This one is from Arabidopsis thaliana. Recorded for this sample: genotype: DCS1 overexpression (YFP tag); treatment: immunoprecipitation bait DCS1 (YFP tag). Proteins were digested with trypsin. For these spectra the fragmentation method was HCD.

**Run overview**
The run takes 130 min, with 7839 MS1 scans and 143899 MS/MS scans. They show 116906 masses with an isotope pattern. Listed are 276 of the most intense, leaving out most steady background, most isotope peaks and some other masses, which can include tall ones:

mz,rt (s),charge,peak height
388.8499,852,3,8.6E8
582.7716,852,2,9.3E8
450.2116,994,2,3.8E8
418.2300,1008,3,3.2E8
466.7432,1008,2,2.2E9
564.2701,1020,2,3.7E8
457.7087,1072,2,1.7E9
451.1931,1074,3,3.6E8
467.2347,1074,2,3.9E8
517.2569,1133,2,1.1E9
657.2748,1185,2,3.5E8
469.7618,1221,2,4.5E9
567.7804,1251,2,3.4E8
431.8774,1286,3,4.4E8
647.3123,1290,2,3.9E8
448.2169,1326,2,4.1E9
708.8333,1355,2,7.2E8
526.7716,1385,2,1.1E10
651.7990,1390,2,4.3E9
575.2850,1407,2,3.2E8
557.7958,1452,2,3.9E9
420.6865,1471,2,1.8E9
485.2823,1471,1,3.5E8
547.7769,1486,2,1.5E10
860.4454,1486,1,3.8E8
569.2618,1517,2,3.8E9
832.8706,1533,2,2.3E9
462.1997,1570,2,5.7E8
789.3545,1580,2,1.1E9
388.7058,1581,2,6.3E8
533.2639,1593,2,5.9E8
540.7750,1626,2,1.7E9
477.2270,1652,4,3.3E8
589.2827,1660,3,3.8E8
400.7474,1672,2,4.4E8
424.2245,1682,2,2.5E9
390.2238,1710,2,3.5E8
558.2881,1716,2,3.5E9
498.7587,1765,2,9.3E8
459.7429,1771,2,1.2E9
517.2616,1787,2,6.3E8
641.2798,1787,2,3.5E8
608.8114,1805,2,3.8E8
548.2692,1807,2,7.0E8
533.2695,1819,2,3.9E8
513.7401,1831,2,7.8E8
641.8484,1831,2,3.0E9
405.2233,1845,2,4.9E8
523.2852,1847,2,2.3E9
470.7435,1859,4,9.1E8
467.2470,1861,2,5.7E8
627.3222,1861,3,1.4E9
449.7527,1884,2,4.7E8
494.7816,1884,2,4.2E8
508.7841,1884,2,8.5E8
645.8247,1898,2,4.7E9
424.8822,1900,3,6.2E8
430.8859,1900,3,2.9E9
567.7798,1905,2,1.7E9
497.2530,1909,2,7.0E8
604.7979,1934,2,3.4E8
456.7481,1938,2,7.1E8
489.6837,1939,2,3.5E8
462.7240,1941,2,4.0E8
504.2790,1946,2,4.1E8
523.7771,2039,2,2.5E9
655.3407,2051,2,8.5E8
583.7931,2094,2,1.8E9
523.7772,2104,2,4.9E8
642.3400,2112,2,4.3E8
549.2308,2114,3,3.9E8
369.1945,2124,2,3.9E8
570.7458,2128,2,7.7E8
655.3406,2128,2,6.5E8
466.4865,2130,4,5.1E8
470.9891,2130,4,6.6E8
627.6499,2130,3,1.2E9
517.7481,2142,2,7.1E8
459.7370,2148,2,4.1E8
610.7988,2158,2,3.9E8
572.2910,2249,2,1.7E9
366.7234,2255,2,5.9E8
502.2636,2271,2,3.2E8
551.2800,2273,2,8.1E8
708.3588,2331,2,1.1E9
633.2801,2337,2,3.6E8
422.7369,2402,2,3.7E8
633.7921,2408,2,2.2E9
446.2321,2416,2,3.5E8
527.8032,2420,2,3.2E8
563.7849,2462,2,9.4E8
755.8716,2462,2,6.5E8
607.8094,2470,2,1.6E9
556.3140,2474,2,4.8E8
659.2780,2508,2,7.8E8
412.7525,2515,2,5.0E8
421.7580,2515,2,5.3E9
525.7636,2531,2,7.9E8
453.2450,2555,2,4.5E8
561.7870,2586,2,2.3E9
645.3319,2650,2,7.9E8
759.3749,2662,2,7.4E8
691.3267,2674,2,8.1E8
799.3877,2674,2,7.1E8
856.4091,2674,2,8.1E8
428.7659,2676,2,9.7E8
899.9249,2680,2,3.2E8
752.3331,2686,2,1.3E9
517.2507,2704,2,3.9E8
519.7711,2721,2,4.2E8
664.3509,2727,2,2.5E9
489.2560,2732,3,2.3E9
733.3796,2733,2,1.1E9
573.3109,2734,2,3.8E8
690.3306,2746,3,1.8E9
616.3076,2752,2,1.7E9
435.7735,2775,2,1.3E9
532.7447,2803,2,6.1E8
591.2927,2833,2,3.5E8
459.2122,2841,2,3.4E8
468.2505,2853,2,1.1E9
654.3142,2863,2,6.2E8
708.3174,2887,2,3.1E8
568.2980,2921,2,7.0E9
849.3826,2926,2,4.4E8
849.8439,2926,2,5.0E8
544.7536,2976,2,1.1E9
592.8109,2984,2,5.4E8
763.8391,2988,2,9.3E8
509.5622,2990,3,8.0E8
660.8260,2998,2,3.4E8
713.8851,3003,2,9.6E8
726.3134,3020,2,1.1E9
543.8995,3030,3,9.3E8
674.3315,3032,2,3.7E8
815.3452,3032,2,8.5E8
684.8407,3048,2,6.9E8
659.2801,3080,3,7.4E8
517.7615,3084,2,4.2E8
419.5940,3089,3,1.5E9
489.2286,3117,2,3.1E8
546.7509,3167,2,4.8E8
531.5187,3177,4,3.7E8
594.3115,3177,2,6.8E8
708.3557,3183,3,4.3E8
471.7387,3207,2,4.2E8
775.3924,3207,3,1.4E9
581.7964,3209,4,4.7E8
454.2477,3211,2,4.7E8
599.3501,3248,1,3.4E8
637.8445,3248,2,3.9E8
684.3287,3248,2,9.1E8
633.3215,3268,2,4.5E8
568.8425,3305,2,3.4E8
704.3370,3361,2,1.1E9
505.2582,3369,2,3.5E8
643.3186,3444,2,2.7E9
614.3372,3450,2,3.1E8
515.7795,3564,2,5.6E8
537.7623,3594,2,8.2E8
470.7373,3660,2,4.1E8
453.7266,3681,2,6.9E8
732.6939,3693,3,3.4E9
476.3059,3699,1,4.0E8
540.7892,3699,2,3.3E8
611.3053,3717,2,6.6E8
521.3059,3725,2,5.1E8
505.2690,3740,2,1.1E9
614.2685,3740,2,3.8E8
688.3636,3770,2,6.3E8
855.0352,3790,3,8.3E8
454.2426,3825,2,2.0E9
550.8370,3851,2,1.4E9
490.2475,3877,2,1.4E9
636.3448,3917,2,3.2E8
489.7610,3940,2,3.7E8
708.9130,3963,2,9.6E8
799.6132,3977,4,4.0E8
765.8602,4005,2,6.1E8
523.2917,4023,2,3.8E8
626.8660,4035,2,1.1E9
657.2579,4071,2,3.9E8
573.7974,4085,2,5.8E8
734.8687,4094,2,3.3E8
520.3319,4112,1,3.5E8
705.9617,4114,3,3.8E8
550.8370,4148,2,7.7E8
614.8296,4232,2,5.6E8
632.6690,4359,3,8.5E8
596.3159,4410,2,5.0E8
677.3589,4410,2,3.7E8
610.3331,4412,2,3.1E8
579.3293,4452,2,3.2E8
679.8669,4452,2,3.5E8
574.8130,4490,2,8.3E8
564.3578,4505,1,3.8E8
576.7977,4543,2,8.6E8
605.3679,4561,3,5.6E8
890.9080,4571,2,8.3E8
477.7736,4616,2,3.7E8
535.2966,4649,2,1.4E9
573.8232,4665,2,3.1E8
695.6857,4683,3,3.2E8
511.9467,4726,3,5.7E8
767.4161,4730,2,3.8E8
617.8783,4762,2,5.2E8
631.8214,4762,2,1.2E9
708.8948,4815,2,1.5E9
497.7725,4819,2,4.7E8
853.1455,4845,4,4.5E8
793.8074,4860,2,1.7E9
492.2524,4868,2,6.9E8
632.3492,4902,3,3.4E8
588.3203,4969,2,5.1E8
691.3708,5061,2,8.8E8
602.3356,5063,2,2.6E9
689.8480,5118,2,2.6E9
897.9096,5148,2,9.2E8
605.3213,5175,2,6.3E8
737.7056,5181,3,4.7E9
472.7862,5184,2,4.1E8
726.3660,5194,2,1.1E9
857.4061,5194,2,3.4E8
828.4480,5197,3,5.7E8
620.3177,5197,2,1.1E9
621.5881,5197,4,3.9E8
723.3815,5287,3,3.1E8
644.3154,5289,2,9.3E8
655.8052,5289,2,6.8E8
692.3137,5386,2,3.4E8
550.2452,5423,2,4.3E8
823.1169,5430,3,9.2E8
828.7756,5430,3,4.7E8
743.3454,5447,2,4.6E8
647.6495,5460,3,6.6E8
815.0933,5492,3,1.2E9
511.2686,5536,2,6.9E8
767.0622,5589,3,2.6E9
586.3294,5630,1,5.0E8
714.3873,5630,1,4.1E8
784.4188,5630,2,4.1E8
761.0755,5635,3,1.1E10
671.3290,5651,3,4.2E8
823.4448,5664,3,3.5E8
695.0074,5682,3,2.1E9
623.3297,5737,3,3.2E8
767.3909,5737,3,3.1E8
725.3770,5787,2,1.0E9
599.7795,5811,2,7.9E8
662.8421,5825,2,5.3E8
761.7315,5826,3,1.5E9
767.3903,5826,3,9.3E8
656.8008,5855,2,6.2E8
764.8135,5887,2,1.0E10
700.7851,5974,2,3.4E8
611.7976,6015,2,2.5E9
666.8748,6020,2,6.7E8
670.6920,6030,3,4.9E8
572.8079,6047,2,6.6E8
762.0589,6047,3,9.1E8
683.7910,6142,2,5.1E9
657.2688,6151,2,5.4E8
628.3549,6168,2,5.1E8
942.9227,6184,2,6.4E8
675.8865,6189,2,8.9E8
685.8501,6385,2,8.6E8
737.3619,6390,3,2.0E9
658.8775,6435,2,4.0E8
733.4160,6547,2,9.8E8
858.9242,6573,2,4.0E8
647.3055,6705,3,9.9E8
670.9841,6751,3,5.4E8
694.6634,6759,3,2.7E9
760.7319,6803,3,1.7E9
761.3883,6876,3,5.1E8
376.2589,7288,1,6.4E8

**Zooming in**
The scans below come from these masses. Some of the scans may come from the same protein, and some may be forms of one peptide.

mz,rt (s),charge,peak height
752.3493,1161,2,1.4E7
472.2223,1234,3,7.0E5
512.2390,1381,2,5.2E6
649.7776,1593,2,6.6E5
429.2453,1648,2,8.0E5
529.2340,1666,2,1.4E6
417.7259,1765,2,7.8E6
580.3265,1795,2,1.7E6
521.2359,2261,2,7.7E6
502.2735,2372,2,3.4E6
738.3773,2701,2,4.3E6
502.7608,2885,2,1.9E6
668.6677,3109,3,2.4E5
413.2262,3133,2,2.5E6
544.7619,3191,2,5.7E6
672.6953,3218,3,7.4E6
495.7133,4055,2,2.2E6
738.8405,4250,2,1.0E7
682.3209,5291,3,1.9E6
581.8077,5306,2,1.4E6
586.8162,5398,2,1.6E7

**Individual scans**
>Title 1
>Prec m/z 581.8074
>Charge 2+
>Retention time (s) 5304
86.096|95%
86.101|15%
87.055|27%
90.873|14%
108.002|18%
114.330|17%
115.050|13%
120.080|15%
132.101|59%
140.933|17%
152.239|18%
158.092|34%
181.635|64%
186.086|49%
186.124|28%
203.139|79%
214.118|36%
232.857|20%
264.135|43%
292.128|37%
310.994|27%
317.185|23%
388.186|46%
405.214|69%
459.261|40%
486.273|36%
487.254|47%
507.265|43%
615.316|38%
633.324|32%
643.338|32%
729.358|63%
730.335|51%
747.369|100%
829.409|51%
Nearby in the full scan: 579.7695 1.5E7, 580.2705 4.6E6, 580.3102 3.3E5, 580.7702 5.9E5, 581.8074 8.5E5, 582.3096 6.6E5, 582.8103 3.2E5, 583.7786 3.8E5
Annotated peaks: 86.096 (L/I immonium), 87.055 (N immonium), 132.101 (y1), 158.092 (int(NA-CO)), 186.086 (int(NA)), 186.124 (int(NV-CO)), 203.139 (y2), 214.118 (int(NV)), 264.135 (a2), 292.128 (b2), 317.185 (y3), 388.186 (b3-NH3), 405.214 (b3), 486.273 (b4-H2O), 487.254 (b4-NH3), 615.316 (b5-H2O), 633.324 (b5), 729.358 (b6-H2O), 730.335 (b6-NH3), 747.369 (b6), 829.409 (b7-NH3)
Call: QYLVENVNAL (99%)
From: Thioredoxin-like protein HCF164, chloroplastic (HCF164, O23166)

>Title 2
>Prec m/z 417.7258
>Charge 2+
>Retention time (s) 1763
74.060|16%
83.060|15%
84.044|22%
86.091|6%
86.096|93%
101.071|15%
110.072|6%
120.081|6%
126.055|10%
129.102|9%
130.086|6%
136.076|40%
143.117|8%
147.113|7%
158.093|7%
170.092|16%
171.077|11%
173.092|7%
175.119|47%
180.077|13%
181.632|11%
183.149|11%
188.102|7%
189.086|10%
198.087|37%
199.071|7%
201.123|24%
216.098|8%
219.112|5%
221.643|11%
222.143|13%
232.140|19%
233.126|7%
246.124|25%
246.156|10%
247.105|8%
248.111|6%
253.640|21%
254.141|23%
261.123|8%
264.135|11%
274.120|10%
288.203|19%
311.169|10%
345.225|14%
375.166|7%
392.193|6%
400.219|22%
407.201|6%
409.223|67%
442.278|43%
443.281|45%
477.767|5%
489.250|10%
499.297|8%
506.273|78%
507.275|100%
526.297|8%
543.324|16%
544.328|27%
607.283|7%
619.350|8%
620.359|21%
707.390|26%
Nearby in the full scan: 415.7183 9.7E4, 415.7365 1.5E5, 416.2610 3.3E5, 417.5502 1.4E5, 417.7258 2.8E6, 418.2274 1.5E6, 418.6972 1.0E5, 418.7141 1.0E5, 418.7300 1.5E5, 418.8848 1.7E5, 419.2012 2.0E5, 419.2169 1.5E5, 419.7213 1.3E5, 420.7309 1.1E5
Annotated peaks: 84.044 (Q-NH3 immonium), 86.096 (L/I immonium), 101.071 (a1), 136.076 (Y immonium), 158.093 (y1-NH3), 175.119 (y1), 188.102 (a2), 198.087 (b2-H2O), 199.071 (b2-NH3), 216.098 (b2), 246.156 (y2), 253.640 (y4^2), 311.169 (b3-H2O), 392.193 (y3-NH3), 409.223 (y3), 489.250 (y4-NH3), 506.273 (y4), 619.350 (y5)
Call: QSIPYAR (95%)
From: Thioredoxin-like protein HCF164, chloroplastic (HCF164, O23166)

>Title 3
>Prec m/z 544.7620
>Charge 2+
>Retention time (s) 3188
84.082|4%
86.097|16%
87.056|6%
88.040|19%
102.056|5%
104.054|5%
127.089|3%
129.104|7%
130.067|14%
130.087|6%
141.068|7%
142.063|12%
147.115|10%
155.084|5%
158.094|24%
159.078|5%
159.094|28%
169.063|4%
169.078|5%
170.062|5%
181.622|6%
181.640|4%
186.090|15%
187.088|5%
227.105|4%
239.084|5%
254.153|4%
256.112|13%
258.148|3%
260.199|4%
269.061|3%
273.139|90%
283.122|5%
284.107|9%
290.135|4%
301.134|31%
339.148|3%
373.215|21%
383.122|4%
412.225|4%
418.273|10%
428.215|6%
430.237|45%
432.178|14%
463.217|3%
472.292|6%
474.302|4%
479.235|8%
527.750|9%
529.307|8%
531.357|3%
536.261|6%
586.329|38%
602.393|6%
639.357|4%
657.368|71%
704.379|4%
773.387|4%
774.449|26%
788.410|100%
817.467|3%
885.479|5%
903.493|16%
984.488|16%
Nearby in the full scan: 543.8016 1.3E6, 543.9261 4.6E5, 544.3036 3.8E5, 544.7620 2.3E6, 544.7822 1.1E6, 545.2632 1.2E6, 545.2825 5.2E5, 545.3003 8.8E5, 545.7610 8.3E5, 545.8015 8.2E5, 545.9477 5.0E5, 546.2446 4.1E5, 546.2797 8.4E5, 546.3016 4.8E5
Annotated peaks: 84.082 (K-NH3 immonium), 87.056 (a1), 102.056 (E immonium), 104.054 (M immonium), 127.089 (int(GP-CO)), 129.104 (y1-H2O), 130.087 (y1-NH3), 147.115 (y1), 155.084 (int(GP)), 159.094 (W immonium), 227.105 (int(PE)), 254.153 (int(VGP)), 258.148 (y2-H2O), 273.139 (a2), 283.122 (b2-H2O), 284.107 (b2-NH3), 301.134 (b2), 373.215 (y3), 412.225 (y4-H2O), 430.237 (y4), 432.178 (b3), 479.235 (y9-NH3^2), 529.307 (y5), 536.261 (p-NH3^2), 586.329 (y6), 639.357 (y7-H2O), 657.368 (y7), 788.410 (y8)
Call: NWMAGVGPEK (99%)
From: AT4g38690/F20M13_250 (F20M13.250, Q9SZP6)

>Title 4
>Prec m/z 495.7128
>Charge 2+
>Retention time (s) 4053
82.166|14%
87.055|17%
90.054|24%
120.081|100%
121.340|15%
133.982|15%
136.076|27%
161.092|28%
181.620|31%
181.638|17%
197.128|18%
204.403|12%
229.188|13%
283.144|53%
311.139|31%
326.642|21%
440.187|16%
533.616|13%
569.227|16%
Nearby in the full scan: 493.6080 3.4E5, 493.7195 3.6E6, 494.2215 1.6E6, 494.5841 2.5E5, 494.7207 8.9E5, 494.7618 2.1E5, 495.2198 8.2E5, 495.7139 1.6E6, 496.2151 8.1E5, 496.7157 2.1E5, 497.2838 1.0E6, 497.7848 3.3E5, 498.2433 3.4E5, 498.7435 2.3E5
Annotated peaks: 87.055 (N immonium), 90.054 (y1), 120.081 (F immonium), 136.076 (Y immonium), 161.092 (y2), 283.144 (a2), 311.139 (b2), 440.187 (b3), 569.227 (b4)
Call: FYEEFNAA (98%)
From: Superoxide dismutase [Fe] 1, chloroplastic (FSD1, P21276)

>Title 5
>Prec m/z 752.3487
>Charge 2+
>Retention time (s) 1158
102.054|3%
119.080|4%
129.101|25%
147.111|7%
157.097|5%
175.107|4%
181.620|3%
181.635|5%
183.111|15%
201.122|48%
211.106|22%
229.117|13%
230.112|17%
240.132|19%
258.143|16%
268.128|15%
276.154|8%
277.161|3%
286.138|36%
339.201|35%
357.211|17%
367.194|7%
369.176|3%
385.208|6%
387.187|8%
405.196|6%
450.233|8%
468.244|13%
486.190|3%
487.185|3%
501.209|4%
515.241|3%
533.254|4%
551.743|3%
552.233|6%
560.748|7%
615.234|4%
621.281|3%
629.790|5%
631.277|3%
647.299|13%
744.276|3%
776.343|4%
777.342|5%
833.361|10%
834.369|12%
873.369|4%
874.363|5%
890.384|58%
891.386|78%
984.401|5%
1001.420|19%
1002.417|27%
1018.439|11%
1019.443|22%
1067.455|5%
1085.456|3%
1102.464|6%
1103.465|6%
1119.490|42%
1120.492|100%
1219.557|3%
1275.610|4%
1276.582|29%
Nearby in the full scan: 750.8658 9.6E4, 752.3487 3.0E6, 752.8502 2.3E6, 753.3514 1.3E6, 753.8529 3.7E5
Annotated peaks: 102.054 (a1), 129.101 (y1-H2O), 147.111 (y1), 157.097 (int(VG)), 201.122 (a2), 211.106 (b2-H2O), 229.117 (b2), 230.112 (int(TQ)), 258.143 (a3), 268.128 (b3-H2O), 276.154 (y2), 286.138 (b3), 357.211 (a4), 367.194 (b4-H2O), 385.208 (b4), 387.187 (y3-H2O), 405.196 (y3), 468.244 (b5-H2O), 501.209 (y9-NH3^2), 515.241 (y4-H2O), 533.254 (y4), 551.743 (y10-NH3^2), 647.299 (y5), 776.343 (y6), 833.361 (y7), 873.369 (y8-NH3), 890.384 (y8), 1001.420 (y9-NH3), 1018.439 (y9), 1102.464 (y10-NH3), 1103.465 (y10-NH3 iso1), 1119.490 (y10)
Call: EVGVTQGGENQEEK (99%)
From: GrpE protein homolog 2, mitochondrial (Mge2, Q8LB47)

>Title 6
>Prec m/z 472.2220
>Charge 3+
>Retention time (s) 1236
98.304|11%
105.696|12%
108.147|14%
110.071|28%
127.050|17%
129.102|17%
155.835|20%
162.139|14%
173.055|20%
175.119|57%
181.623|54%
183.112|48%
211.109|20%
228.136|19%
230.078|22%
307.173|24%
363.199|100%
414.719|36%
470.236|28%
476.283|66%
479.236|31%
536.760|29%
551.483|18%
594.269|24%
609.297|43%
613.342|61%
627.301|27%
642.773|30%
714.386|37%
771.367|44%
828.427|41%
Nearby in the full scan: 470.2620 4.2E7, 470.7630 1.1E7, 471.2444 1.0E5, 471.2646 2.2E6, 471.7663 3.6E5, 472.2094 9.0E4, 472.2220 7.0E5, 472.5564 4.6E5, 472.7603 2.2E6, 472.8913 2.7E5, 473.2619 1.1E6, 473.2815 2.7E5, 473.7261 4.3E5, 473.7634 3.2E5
Annotated peaks: 110.071 (H immonium), 175.119 (y1), 211.109 (b2-NH3), 228.136 (b2), 230.078 (int(ND)), 307.173 (y5^2), 363.199 (y3), 414.719 (y7^2), 470.236 (y8-H2O^2), 476.283 (y4), 479.236 (y8^2), 536.760 (y9^2), 594.269 (y10^2), 613.342 (y5), 642.773 (y11-NH3^2), 714.386 (y6), 828.427 (y7)
Call: LNDDENTHISTR (99%)
From: Probable LRR receptor-like serine/threonine-protein kinase At1g53430 (At1g53430, C0LGG8)

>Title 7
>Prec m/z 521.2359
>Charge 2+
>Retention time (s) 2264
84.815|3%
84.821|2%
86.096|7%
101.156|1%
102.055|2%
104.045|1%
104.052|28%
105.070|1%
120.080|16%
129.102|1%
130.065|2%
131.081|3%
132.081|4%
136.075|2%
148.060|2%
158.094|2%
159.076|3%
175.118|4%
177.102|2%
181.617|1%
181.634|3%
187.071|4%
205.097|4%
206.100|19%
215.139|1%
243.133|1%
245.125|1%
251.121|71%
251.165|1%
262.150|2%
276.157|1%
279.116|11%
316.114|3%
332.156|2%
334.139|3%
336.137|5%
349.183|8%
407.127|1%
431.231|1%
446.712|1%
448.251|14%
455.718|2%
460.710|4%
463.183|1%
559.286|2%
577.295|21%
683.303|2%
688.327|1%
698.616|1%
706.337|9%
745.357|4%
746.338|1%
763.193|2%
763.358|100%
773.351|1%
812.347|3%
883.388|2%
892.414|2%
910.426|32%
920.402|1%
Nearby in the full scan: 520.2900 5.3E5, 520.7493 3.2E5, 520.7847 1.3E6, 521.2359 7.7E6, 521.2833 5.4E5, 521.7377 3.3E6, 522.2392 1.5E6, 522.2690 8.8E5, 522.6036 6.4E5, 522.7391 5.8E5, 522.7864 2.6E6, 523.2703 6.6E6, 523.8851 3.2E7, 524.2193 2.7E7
Annotated peaks: 102.055 (E immonium), 104.052 (M immonium), 120.080 (F immonium), 158.094 (y1-NH3), 159.076 (int(GE-CO)), 175.118 (y1), 177.102 (int(FG-CO)), 187.071 (int(GE)), 205.097 (int(FG)), 245.125 (y2-NH3), 251.121 (a2), 262.150 (y2), 279.116 (b2), 316.114 (int(GEE)), 332.156 (y3-NH3), 334.139 (int(FGE)), 336.137 (b3), 349.183 (y3), 446.712 (y8-H2O^2), 448.251 (y4), 455.718 (y8^2), 463.183 (int(FGEE)), 559.286 (y5-H2O), 577.295 (y5), 688.327 (y6-H2O), 706.337 (y6), 746.338 (y7-NH3), 763.358 (y7), 892.414 (y8-H2O), 910.426 (y8)
Call: MFGEEVSSR (99%)
From: Red chlorophyll catabolite reductase, chloroplastic (RCCR, Q8LDU4)

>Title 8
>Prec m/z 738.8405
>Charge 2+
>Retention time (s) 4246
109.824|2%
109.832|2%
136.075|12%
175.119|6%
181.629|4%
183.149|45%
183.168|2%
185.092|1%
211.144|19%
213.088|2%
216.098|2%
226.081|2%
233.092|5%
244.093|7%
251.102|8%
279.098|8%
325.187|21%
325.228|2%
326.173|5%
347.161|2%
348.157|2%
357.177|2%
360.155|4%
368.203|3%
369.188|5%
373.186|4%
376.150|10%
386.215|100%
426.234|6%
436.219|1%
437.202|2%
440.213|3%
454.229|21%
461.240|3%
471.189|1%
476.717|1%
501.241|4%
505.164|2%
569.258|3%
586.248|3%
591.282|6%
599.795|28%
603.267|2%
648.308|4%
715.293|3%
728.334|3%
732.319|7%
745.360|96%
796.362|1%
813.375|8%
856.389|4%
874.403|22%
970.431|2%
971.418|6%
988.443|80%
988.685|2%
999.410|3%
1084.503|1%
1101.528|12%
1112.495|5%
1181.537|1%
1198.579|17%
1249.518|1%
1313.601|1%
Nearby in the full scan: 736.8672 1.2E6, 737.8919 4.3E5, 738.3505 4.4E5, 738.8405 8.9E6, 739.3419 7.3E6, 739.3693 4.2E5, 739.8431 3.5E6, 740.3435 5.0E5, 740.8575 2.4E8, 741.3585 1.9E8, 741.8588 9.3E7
Annotated peaks: 136.075 (Y immonium), 175.119 (y1), 183.149 (int(PI-CO)), 185.092 (int(DP-CO)), 211.144 (int(PI)), 213.088 (int(DP)), 216.098 (int(NE-CO)), 226.081 (int(NE-H2O)), 244.093 (int(NE)), 251.102 (a2), 279.098 (b2), 325.187 (int(PIN)), 326.173 (int(DPI)), 348.157 (a3), 357.177 (int(INE)), 360.155 (int(PFD)), 368.203 (y3-H2O), 369.188 (y3-NH3), 373.186 (y6^2), 376.150 (b3), 386.215 (y3), 440.213 (int(DPIN)), 454.229 (int(PINE)), 501.241 (y4), 586.248 (b5-NH3), 591.282 (y10-NH3^2), 599.795 (y10^2), 648.308 (y5), 715.293 (b6-NH3), 728.334 (y6-NH3), 732.319 (b6), 745.360 (y6), 856.389 (y7-H2O), 874.403 (y7), 970.431 (y8-H2O), 971.418 (y8-NH3), 988.443 (y8), 1084.503 (y9-NH3), 1101.528 (y9), 1198.579 (y10), 1313.601 (y11)
Call: YDPINEPFDPNR (99%)
From: GrpE protein homolog 2, mitochondrial (Mge2, Q8LB47)

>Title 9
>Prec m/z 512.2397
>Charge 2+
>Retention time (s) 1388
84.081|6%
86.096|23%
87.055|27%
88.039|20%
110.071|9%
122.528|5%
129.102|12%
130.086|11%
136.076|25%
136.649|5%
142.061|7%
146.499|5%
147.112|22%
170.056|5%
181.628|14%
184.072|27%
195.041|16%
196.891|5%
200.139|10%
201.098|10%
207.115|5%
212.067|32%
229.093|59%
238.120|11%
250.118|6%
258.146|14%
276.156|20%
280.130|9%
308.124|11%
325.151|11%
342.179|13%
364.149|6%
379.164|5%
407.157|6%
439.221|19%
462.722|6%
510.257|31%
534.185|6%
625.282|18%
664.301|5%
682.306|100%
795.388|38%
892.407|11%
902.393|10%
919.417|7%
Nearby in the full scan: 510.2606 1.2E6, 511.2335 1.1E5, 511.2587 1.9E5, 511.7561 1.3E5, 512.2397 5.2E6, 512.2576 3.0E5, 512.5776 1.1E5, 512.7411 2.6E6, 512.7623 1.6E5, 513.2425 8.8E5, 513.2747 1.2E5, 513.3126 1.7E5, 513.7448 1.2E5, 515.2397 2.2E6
Annotated peaks: 84.081 (K-NH3 immonium), 86.096 (L/I immonium), 87.055 (a1), 88.039 (D immonium), 129.102 (y1-H2O), 130.086 (y1-NH3), 136.076 (Y immonium), 147.112 (y1), 201.098 (a2), 212.067 (b2-NH3), 229.093 (b2), 258.146 (y2-H2O), 276.156 (y2), 325.151 (b3-NH3), 342.179 (b3), 364.149 (int(AYE)), 407.157 (int(GDAY)), 439.221 (y3), 510.257 (y4), 625.282 (y5), 664.301 (y6-H2O), 682.306 (y6), 795.388 (y7), 892.407 (y8-NH3)
Call: NNLGDAYEK (99%)
From: Tetratricopeptide repeat domain-containing protein PYG7, chloroplastic (PYG7, B9DHG0)

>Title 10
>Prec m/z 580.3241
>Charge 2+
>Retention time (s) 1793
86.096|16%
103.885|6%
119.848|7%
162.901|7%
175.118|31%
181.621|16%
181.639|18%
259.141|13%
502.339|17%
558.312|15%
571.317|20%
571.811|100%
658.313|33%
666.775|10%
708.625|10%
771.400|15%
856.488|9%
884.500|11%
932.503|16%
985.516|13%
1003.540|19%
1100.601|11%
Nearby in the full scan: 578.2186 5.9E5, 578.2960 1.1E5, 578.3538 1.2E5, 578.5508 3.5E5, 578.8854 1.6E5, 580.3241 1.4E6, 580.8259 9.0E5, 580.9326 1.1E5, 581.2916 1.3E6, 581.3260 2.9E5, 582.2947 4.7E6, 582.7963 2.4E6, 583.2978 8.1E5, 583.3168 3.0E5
Annotated peaks: 86.096 (L/I immonium), 175.118 (y1), 259.141 (y2-NH3), 502.339 (y4), 571.317 (p-H2O^2), 571.811 (p-NH3^2), 658.313 (b6), 771.400 (b7), 856.488 (a8), 884.500 (b8), 932.503 (y8), 985.516 (b9), 1003.540 (y9)
Call: RAAETELLTR (99%)
From: Uncharacterized protein AT5g10730 (At5g10730, Q9FT59)

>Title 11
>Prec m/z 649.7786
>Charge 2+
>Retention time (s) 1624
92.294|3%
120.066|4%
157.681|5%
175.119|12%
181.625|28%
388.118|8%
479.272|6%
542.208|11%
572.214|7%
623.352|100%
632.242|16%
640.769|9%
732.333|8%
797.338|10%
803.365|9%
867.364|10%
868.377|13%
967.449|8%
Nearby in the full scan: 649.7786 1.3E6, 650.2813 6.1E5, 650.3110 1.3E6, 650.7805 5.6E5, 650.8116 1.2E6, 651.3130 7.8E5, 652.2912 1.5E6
Annotated peaks: none
Call: unassigned

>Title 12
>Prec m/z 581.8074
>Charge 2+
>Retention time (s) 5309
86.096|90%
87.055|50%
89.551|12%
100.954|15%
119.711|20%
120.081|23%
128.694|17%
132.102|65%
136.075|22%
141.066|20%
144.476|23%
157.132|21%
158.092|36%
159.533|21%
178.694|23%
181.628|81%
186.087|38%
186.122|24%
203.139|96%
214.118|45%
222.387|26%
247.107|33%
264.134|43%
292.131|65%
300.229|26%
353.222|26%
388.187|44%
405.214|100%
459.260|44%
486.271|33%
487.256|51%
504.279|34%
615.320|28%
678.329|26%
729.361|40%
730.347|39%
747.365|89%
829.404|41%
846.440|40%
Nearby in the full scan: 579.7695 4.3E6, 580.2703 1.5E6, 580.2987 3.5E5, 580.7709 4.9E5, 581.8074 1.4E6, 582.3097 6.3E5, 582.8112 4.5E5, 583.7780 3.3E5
Same precursor as scan 1 and at about the same time. Recurring here: that scan's b2, b3, b6, y1 and y2.
Annotated peaks: 86.096 (L/I immonium), 87.055 (N immonium), 132.102 (y1), 136.075 (Y immonium), 158.092 (int(NA-CO)), 186.087 (int(NA)), 186.122 (int(NV-CO)), 203.139 (y2), 214.118 (int(NV)), 264.134 (a2), 292.131 (b2), 388.187 (b3-NH3), 405.214 (b3), 486.271 (b4-H2O), 487.256 (b4-NH3), 504.279 (b4), 615.320 (b5-H2O), 729.361 (b6-H2O), 730.347 (b6-NH3), 747.365 (b6), 829.404 (b7-NH3), 846.440 (b7)
Call: QYLVENVNAL (99%)
From: Thioredoxin-like protein HCF164, chloroplastic (HCF164, O23166)

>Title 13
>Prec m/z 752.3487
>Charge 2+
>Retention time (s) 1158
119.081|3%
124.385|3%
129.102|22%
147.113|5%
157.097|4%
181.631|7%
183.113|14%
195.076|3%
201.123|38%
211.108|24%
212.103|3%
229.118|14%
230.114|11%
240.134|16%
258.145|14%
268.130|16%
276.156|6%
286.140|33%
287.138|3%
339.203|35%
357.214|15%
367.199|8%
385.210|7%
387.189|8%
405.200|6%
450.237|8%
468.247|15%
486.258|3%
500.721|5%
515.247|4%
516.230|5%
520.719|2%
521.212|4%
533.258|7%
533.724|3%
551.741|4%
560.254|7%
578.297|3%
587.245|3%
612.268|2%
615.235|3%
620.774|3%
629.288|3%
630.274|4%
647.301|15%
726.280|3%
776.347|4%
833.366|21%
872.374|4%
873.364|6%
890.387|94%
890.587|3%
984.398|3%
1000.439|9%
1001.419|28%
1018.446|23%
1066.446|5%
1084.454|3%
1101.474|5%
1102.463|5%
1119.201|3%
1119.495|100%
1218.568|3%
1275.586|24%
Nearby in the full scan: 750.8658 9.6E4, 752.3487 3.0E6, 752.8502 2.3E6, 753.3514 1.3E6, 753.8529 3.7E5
Same precursor as scan 5 and at about the same time. The peaks in common include scan 5's y3, y4, y5, y6, y7, y8, y9 and y10.
Annotated peaks: 129.102 (y1-H2O), 147.113 (y1), 157.097 (int(VG)), 201.123 (a2), 211.108 (b2-H2O), 212.103 (int(TQ-H2O)), 229.118 (b2), 230.114 (int(TQ)), 258.145 (a3), 268.130 (b3-H2O), 276.156 (y2), 286.140 (b3), 287.138 (int(TQG)), 357.214 (a4), 367.199 (b4-H2O), 385.210 (b4), 387.189 (y3-H2O), 405.200 (y3), 468.247 (b5-H2O), 486.258 (b5), 500.721 (y9-H2O^2), 515.247 (y4-H2O), 516.230 (y4-NH3), 533.258 (y4), 551.741 (y10-NH3^2), 560.254 (y10^2), 629.288 (y5-H2O), 630.274 (y5-NH3), 647.301 (y5), 776.347 (y6), 833.366 (y7), 872.374 (y8-H2O), 873.364 (y8-NH3), 890.387 (y8), 1000.439 (y9-H2O), 1001.419 (y9-NH3), 1018.446 (y9), 1101.474 (y10-H2O), 1102.463 (y10-NH3), 1119.495 (y10), 1218.568 (y11), 1275.586 (y12)
Call: EVGVTQGGENQEEK (99%)
From: GrpE protein homolog 2, mitochondrial (Mge2, Q8LB47)

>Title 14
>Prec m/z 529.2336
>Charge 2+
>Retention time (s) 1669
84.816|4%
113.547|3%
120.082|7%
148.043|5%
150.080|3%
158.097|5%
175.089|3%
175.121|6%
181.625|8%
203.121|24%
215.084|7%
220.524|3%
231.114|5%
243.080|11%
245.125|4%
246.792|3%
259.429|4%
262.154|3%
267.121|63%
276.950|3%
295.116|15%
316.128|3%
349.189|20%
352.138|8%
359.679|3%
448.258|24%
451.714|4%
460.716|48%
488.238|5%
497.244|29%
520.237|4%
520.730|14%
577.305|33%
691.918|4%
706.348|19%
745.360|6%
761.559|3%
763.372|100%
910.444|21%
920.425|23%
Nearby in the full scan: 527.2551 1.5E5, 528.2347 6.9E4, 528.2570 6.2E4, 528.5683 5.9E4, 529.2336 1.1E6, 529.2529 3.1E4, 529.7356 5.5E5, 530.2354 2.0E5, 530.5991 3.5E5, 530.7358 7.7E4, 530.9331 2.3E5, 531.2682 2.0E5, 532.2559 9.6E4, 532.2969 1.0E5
Compared with scan 7, this peptide measures about 16.00 Da heavier. The peaks in common include that scan's y1, y2, y3, y4, y5, y6, y7 and y8. Moved by the same mass: scan 7's b2 to 295.116, b3 to 352.138.
Annotated peaks: 120.082 (F immonium), 158.097 (y1-NH3), 175.121 (y1), 245.125 (y2-NH3), 262.154 (y2), 267.121 (a2), 295.116 (b2), 349.189 (y3), 352.138 (b3), 448.258 (y4), 497.244 (p-CH4SO^2), 520.237 (p-H2O^2), 520.730 (p-NH3^2), 577.305 (y5), 706.348 (y6), 745.360 (y7-H2O), 763.372 (y7), 910.444 (y8)
Call: M(ox)FGEEVSSR (99%)
From: Red chlorophyll catabolite reductase, chloroplastic (RCCR, Q8LDU4)

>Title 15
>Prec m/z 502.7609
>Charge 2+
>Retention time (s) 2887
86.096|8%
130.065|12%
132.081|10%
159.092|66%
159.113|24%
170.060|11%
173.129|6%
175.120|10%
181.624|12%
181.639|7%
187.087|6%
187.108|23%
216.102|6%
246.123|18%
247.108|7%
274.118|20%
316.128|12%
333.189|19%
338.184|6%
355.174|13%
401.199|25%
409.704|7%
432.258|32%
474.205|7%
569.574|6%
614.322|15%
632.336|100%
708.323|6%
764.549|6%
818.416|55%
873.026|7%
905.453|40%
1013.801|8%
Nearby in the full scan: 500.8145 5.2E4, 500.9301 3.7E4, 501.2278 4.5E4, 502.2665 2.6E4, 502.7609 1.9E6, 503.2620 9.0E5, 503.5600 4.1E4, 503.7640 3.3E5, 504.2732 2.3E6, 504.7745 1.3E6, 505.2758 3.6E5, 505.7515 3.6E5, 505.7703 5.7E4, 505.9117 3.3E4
Annotated peaks: 159.092 (W immonium), 159.113 (a2), 175.120 (y1), 187.108 (b2), 246.123 (int(SW-CO)), 274.118 (int(SW)), 316.128 (int(WE)), 333.189 (y3), 355.174 (b3-H2O), 401.199 (y7-NH3^2), 432.258 (y4), 614.322 (y6-H2O), 632.336 (y6), 818.416 (y7), 905.453 (y8)
Call: VSWEAVSAR (99%)
From: Superoxide dismutase [Fe] 1, chloroplastic (FSD1, P21276)

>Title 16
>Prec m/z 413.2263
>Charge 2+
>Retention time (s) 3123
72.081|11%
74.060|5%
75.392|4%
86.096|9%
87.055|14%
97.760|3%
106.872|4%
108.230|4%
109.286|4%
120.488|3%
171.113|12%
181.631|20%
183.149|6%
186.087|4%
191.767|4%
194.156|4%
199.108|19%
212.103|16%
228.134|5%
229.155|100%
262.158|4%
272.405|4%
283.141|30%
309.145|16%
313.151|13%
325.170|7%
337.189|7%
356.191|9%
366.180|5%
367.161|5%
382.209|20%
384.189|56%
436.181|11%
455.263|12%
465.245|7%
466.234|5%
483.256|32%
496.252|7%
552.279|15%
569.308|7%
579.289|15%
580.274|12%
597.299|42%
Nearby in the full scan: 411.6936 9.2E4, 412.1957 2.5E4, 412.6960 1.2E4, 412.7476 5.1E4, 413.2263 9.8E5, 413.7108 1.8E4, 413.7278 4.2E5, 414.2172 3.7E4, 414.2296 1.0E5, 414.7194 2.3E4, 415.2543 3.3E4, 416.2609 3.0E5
Annotated peaks: 72.081 (V immonium), 74.060 (a1), 86.096 (L/I immonium), 87.055 (N immonium), 171.113 (a2), 186.087 (int(NA)), 199.108 (b2), 212.103 (int(PN)), 229.155 (y2), 283.141 (int(PNA)), 313.151 (b3), 356.191 (a4), 366.180 (b4-H2O), 367.161 (b4-NH3), 382.209 (int(PNAV)), 384.189 (b4), 455.263 (a5), 465.245 (b5-H2O), 466.234 (b5-NH3), 483.256 (b5), 496.252 (int(PNAVN)), 569.308 (a6), 579.289 (b6-H2O), 580.274 (b6-NH3), 597.299 (b6)
Call: TPNAVNPL (98%)
From: Superoxide dismutase [Fe] 1, chloroplastic (FSD1, P21276) (or a close relative)

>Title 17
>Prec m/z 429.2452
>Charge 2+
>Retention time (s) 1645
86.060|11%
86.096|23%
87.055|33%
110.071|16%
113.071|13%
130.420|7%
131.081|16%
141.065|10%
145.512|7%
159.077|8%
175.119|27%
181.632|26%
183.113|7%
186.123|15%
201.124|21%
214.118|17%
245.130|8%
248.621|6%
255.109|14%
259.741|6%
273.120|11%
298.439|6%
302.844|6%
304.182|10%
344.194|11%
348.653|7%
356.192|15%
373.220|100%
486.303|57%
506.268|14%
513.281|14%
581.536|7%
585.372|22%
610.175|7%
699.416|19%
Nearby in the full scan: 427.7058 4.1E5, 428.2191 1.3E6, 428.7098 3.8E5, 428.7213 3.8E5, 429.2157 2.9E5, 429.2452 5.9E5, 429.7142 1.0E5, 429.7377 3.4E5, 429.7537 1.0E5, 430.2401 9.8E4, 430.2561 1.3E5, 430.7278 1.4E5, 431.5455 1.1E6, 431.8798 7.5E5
Annotated peaks: 86.096 (L/I immonium), 87.055 (N immonium), 131.081 (a2), 141.065 (b2-H2O), 159.077 (b2), 175.119 (y1), 186.123 (int(NV-CO)), 214.118 (int(NV)), 255.109 (b3-H2O), 273.120 (b3), 356.192 (y3-NH3), 373.220 (y3), 486.303 (y4), 585.372 (y5), 699.416 (y6)
Call: GTNVIPTR (99%)
From: Probable LRR receptor-like serine/threonine-protein kinase At1g53430 (At1g53430, C0LGG8) (or a close relative)

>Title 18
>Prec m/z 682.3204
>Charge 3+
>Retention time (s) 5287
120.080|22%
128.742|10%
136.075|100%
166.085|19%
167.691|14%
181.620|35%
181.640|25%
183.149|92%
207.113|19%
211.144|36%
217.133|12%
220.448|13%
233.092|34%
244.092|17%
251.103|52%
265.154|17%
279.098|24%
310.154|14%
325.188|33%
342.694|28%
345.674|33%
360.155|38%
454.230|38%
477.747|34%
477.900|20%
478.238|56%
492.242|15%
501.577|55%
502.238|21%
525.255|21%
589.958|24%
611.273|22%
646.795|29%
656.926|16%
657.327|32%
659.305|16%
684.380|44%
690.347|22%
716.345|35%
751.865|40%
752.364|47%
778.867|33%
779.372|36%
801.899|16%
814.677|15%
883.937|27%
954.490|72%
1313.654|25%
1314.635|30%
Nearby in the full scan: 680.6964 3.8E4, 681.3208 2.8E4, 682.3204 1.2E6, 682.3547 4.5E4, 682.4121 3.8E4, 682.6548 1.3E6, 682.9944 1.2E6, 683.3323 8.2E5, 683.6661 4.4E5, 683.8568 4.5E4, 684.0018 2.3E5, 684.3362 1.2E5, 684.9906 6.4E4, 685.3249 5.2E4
Against scan 8, this peptide measures about 568.27 Da heavier. Shared peaks include scan 8's b2. Shifted by that mass, divided by the ion's charge: that scan's y3 to 954.490 (y8 here), y6 to 1313.654 (y11 here), y6^2 to 657.327 (y11^2 here), y10^2 to 883.937 (y15^2 here).
Annotated peaks: 120.080 (F immonium), 136.075 (Y immonium), 166.085 (y1), 251.103 (a2), 265.154 (y2), 279.098 (b2), 325.188 (int(PIN)), 360.155 (int(PFD)), 454.230 (int(PINE)), 477.747 (y8^2), 657.327 (y11^2), 690.347 (int(PNRHNA)), 778.867 (y13^2), 779.372 (y13^2 iso1), 883.937 (y15^2), 954.490 (y8), 1313.654 (y11)
Call: YDPINEPFDPNRHNAVF (90%)
From: GrpE protein homolog 2, mitochondrial (Mge2, Q8LB47)

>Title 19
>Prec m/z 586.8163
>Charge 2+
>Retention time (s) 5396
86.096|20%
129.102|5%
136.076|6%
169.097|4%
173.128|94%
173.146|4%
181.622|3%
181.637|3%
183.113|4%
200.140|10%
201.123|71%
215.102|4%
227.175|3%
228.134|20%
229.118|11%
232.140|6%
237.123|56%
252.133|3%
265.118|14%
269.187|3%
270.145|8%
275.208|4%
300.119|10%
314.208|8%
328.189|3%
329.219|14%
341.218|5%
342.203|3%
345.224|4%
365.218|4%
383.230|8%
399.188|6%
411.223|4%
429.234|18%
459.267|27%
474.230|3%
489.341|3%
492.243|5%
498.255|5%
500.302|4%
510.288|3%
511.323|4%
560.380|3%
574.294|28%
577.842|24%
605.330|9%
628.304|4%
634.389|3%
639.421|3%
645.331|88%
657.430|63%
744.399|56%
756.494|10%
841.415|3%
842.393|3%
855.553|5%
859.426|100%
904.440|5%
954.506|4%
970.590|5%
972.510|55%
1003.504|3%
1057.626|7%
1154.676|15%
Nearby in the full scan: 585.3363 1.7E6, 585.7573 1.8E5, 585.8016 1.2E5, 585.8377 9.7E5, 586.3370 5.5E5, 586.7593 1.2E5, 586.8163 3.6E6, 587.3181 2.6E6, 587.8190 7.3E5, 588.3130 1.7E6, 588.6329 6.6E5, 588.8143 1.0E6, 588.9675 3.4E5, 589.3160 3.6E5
Annotated peaks: 86.096 (L/I immonium), 173.128 (a2), 183.113 (b2-H2O), 200.140 (int(NL-CO)), 201.123 (b2), 215.102 (int(DV)), 227.175 (int(LL)), 228.134 (int(NL)), 229.118 (int(LD)), 232.140 (y2), 314.208 (b3), 328.189 (int(LDV)), 342.203 (int(LLD)), 345.224 (y3), 411.223 (b4-H2O), 429.234 (b4), 459.267 (y4), 510.288 (b5-H2O), 574.294 (y5), 628.304 (y6-NH3), 645.331 (y6), 744.399 (y7), 841.415 (y8-H2O), 842.393 (y8-NH3), 859.426 (y8), 954.506 (y9-H2O), 972.510 (y9)
Call: SLLDVADNLGR (99%)
From: GrpE protein homolog 2, mitochondrial (Mge2, Q8LB47)
Probably co-isolated: TYLNLPSDVVPATLKK (3+, m/z 587.00): 265.118 (b2), 275.208 (y2), 489.341 (y4), 492.243 (b4), 560.380 (y5), 605.330 (b5), 657.430 (y6), 756.494 (y7), 904.440 (b8), 970.590 (y9), 1003.504 (b9), 1057.626 (y10), 1154.676 (y11)

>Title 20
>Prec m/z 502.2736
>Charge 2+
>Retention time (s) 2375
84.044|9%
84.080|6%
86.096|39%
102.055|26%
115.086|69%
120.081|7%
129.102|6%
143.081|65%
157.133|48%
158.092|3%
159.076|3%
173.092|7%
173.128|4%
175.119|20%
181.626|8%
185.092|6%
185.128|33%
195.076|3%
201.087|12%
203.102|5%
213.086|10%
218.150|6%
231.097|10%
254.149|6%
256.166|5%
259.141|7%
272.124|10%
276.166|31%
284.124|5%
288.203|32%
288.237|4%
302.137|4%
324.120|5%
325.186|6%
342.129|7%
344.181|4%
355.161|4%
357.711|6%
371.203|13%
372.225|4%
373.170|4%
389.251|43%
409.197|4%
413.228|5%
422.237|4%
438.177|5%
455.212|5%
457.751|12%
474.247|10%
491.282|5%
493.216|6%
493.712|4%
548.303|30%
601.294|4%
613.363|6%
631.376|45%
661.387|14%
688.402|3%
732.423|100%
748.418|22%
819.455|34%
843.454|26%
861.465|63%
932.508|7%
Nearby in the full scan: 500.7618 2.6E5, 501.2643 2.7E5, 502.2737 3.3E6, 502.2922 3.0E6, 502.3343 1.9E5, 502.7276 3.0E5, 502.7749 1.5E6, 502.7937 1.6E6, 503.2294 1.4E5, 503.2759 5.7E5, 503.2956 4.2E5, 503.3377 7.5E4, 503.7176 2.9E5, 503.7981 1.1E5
Annotated peaks: 84.044 (E-H2O immonium), 86.096 (L/I immonium), 102.055 (E immonium), 115.086 (a2), 143.081 (b2), 158.092 (y1-NH3), 173.092 (int(AE-CO)), 175.119 (y1), 201.087 (int(AE)), 203.102 (int(ET-CO)), 213.086 (int(ET-H2O)), 231.097 (int(ET)), 259.141 (y2-NH3), 272.124 (b3), 276.166 (y2), 284.124 (int(AET-H2O)), 302.137 (int(AET)), 344.181 (int(TEL)), 355.161 (b4-H2O), 357.711 (y6-H2O^2), 372.225 (y3-NH3), 373.170 (b4), 389.251 (y3), 457.751 (y8-H2O^2), 613.363 (y5-H2O), 631.376 (y5), 732.423 (y6), 843.454 (y7-H2O), 861.465 (y7), 932.508 (y8)
Call: AAETELLTR (99%)
From: Uncharacterized protein AT5g10730 (At5g10730, Q9FT59)

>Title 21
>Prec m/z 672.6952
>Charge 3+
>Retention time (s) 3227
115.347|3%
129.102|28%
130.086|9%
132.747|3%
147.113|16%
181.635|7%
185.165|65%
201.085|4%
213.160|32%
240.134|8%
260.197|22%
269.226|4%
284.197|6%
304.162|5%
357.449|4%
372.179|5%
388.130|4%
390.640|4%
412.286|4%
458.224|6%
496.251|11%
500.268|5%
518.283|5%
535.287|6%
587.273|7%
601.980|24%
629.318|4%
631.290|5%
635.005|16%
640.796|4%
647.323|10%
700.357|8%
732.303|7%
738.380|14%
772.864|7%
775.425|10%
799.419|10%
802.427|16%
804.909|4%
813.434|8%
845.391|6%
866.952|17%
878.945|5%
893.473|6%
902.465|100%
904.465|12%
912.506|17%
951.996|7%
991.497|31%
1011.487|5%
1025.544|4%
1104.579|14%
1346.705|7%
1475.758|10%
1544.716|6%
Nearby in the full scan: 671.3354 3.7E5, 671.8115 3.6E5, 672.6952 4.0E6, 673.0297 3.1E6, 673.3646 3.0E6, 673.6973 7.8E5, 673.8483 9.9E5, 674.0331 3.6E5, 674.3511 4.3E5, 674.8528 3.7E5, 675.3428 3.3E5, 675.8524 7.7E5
Annotated peaks: 129.102 (y1-H2O), 130.086 (y1-NH3), 147.113 (y1), 185.165 (a2), 201.085 (int(AE)), 213.160 (b2), 260.197 (y2), 284.197 (b3), 372.179 (int(EEL)), 458.224 (int(AEKE)), 496.251 (y8^2), 500.268 (y4-H2O), 518.283 (y4), 601.980 (y15^3), 629.318 (y5-H2O), 635.005 (y16^3), 647.323 (y5), 738.380 (y12^2), 775.425 (y6), 799.419 (b7), 802.427 (y13^2), 866.952 (y14^2), 878.945 (b15^2), 902.465 (y15^2), 904.465 (y7), 912.506 (b8), 951.996 (y16^2), 991.497 (y8), 1104.579 (y9), 1346.705 (y11), 1475.758 (y12)
Call: LVAEKEELLSEKEEEIK (99%)
From: GrpE protein homolog 2, mitochondrial (Mge2, Q8LB47)

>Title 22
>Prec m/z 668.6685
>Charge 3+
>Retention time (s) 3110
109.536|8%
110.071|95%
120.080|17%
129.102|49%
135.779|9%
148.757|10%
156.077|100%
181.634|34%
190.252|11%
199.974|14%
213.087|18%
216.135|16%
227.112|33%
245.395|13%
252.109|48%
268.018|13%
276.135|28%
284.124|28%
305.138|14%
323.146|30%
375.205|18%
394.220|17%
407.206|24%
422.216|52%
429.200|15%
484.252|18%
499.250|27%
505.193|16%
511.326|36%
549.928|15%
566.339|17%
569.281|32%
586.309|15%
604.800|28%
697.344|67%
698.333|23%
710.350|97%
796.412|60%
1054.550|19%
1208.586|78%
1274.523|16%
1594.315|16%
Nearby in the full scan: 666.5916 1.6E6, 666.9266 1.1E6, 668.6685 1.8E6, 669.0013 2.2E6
Annotated peaks: 110.071 (H immonium), 120.080 (F immonium), 156.077 (y1), 213.087 (int(PD)), 216.135 (int(SK)), 227.112 (y2), 252.109 (b2), 276.135 (b5-H2O^2), 284.124 (int(PDA)), 305.138 (b3-H2O), 323.146 (b3), 375.205 (int(VFQ)), 394.220 (a4), 422.216 (b4), 484.252 (y5), 499.250 (int(PDASK)), 569.281 (b5), 604.800 (y12^2), 697.344 (b6), 710.350 (y7), 796.412 (b7), 1208.586 (y12)
Call: HNAVFQVPDASKPEGTVAH (99%)
From: GrpE protein homolog 2, mitochondrial (Mge2, Q8LB47)

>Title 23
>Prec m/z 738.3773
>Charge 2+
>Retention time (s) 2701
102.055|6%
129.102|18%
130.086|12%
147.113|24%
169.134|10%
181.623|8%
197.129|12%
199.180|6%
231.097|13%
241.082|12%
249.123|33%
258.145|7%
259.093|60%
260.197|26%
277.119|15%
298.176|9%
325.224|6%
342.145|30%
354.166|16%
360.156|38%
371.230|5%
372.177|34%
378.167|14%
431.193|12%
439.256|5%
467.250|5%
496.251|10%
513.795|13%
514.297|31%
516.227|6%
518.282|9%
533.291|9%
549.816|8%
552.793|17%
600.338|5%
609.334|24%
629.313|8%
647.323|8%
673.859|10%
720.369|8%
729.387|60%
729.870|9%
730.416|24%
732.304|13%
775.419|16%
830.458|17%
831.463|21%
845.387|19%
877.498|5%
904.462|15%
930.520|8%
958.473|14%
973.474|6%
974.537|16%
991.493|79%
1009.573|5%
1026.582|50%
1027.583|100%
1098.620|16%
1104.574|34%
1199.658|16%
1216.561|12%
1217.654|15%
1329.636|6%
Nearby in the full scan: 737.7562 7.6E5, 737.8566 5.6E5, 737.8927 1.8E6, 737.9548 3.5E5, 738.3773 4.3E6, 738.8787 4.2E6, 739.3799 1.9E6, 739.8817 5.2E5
Relative to scan 21, the neutral mass is about 540.32 Da lighter. Recurring here: scan 21's y2, y4, y5, y6, y7, y8, y8^2 and y9. Shifted by that mass: that scan's b7 to 259.093 (b2 here), b8 to 372.177 (b3 here).
Annotated peaks: 102.055 (a1), 129.102 (y1-H2O), 130.086 (y1-NH3), 147.113 (y1), 231.097 (a2), 241.082 (b2-H2O), 258.145 (int(EK)), 259.093 (b2), 260.197 (y2), 354.166 (b3-H2O), 371.230 (y3-H2O), 372.177 (b3), 467.250 (b4-H2O), 496.251 (y8^2), 516.227 (int(EKEE)), 518.282 (y4), 552.793 (y9^2), 609.334 (y10^2), 629.313 (y5-H2O), 647.323 (y5), 673.859 (y11^2), 729.870 (p-NH3^2), 775.419 (y6), 904.462 (y7), 958.473 (b8), 991.493 (y8), 1104.574 (y9), 1199.658 (y10-H2O), 1216.561 (b10), 1217.654 (y10), 1329.636 (b11)
Call: EELLSEKEEEIK (99%)
From: GrpE protein homolog 2, mitochondrial (Mge2, Q8LB47)
Probably co-isolated: EFTAPVTPVKEEK (2+, m/z 737.89): 277.119 (b2), 378.167 (b3), 533.291 (y4), 830.458 (y7), 1026.582 (y9)

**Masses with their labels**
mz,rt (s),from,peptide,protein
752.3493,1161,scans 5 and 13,EVGVTQGGENQEEK,Mge2
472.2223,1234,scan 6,LNDDENTHISTR,At1g53430
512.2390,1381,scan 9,NNLGDAYEK,PYG7
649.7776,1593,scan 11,unknown,-
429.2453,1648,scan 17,GTNVIPTR,At1g53430 (or a close relative)
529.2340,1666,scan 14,M(ox)FGEEVSSR,RCCR
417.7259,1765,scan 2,QSIPYAR,HCF164
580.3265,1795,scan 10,RAAETELLTR,Uncharacterized protein AT5g10730 (Q9FT59)
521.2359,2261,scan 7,MFGEEVSSR,RCCR
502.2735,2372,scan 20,AAETELLTR,Uncharacterized protein AT5g10730 (Q9FT59)
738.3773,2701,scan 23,EELLSEKEEEIK,Mge2
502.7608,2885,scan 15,VSWEAVSAR,FSD1
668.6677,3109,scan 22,HNAVFQVPDASKPEGTVAH,Mge2
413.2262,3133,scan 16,TPNAVNPL,FSD1 (or a close relative)
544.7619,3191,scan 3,NWMAGVGPEK,F20M13.250
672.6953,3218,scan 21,LVAEKEELLSEKEEEIK,Mge2
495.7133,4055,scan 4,FYEEFNAA,FSD1
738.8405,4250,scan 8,YDPINEPFDPNR,Mge2
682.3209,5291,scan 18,YDPINEPFDPNRHNAVF,Mge2
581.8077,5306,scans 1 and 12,QYLVENVNAL,HCF164
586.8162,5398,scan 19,SLLDVADNLGR,Mge2

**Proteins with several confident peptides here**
- Scans 1, 2 and 12: 2 peptides of Thioredoxin-like protein HCF164, chloroplastic (HCF164, O23166). These scans cover residues 218-227 and 232-238 of its 261 residues.
- Scans 4, 15 and 16: 3 peptides of Superoxide dismutase [Fe] 1, chloroplastic (FSD1, P21276). These scans cover residues 120-127, 151-158 and 195-203 of its 212 residues. 1 of the peptides could also come from a close relative.
- Scans 5, 8, 13, 18, 19, 21, 22 and 23: 7 peptides of GrpE protein homolog 2, mitochondrial (Mge2, Q8LB47). These scans cover residues 147-163, 201-211, 262-292 and 309-322 of its 327 residues.
- Scans 6 and 17: 2 peptides of Probable LRR receptor-like serine/threonine-protein kinase At1g53430 (At1g53430, C0LGG8). These scans cover residues 575-582 and 819-830 of its 1038 residues. 1 of the peptides could also come from a close relative.
- Scans 10 and 20: 2 peptides of Uncharacterized protein AT5g10730 (At5g10730, Q9FT59). These scans cover residues 198-207 of its 301 residues.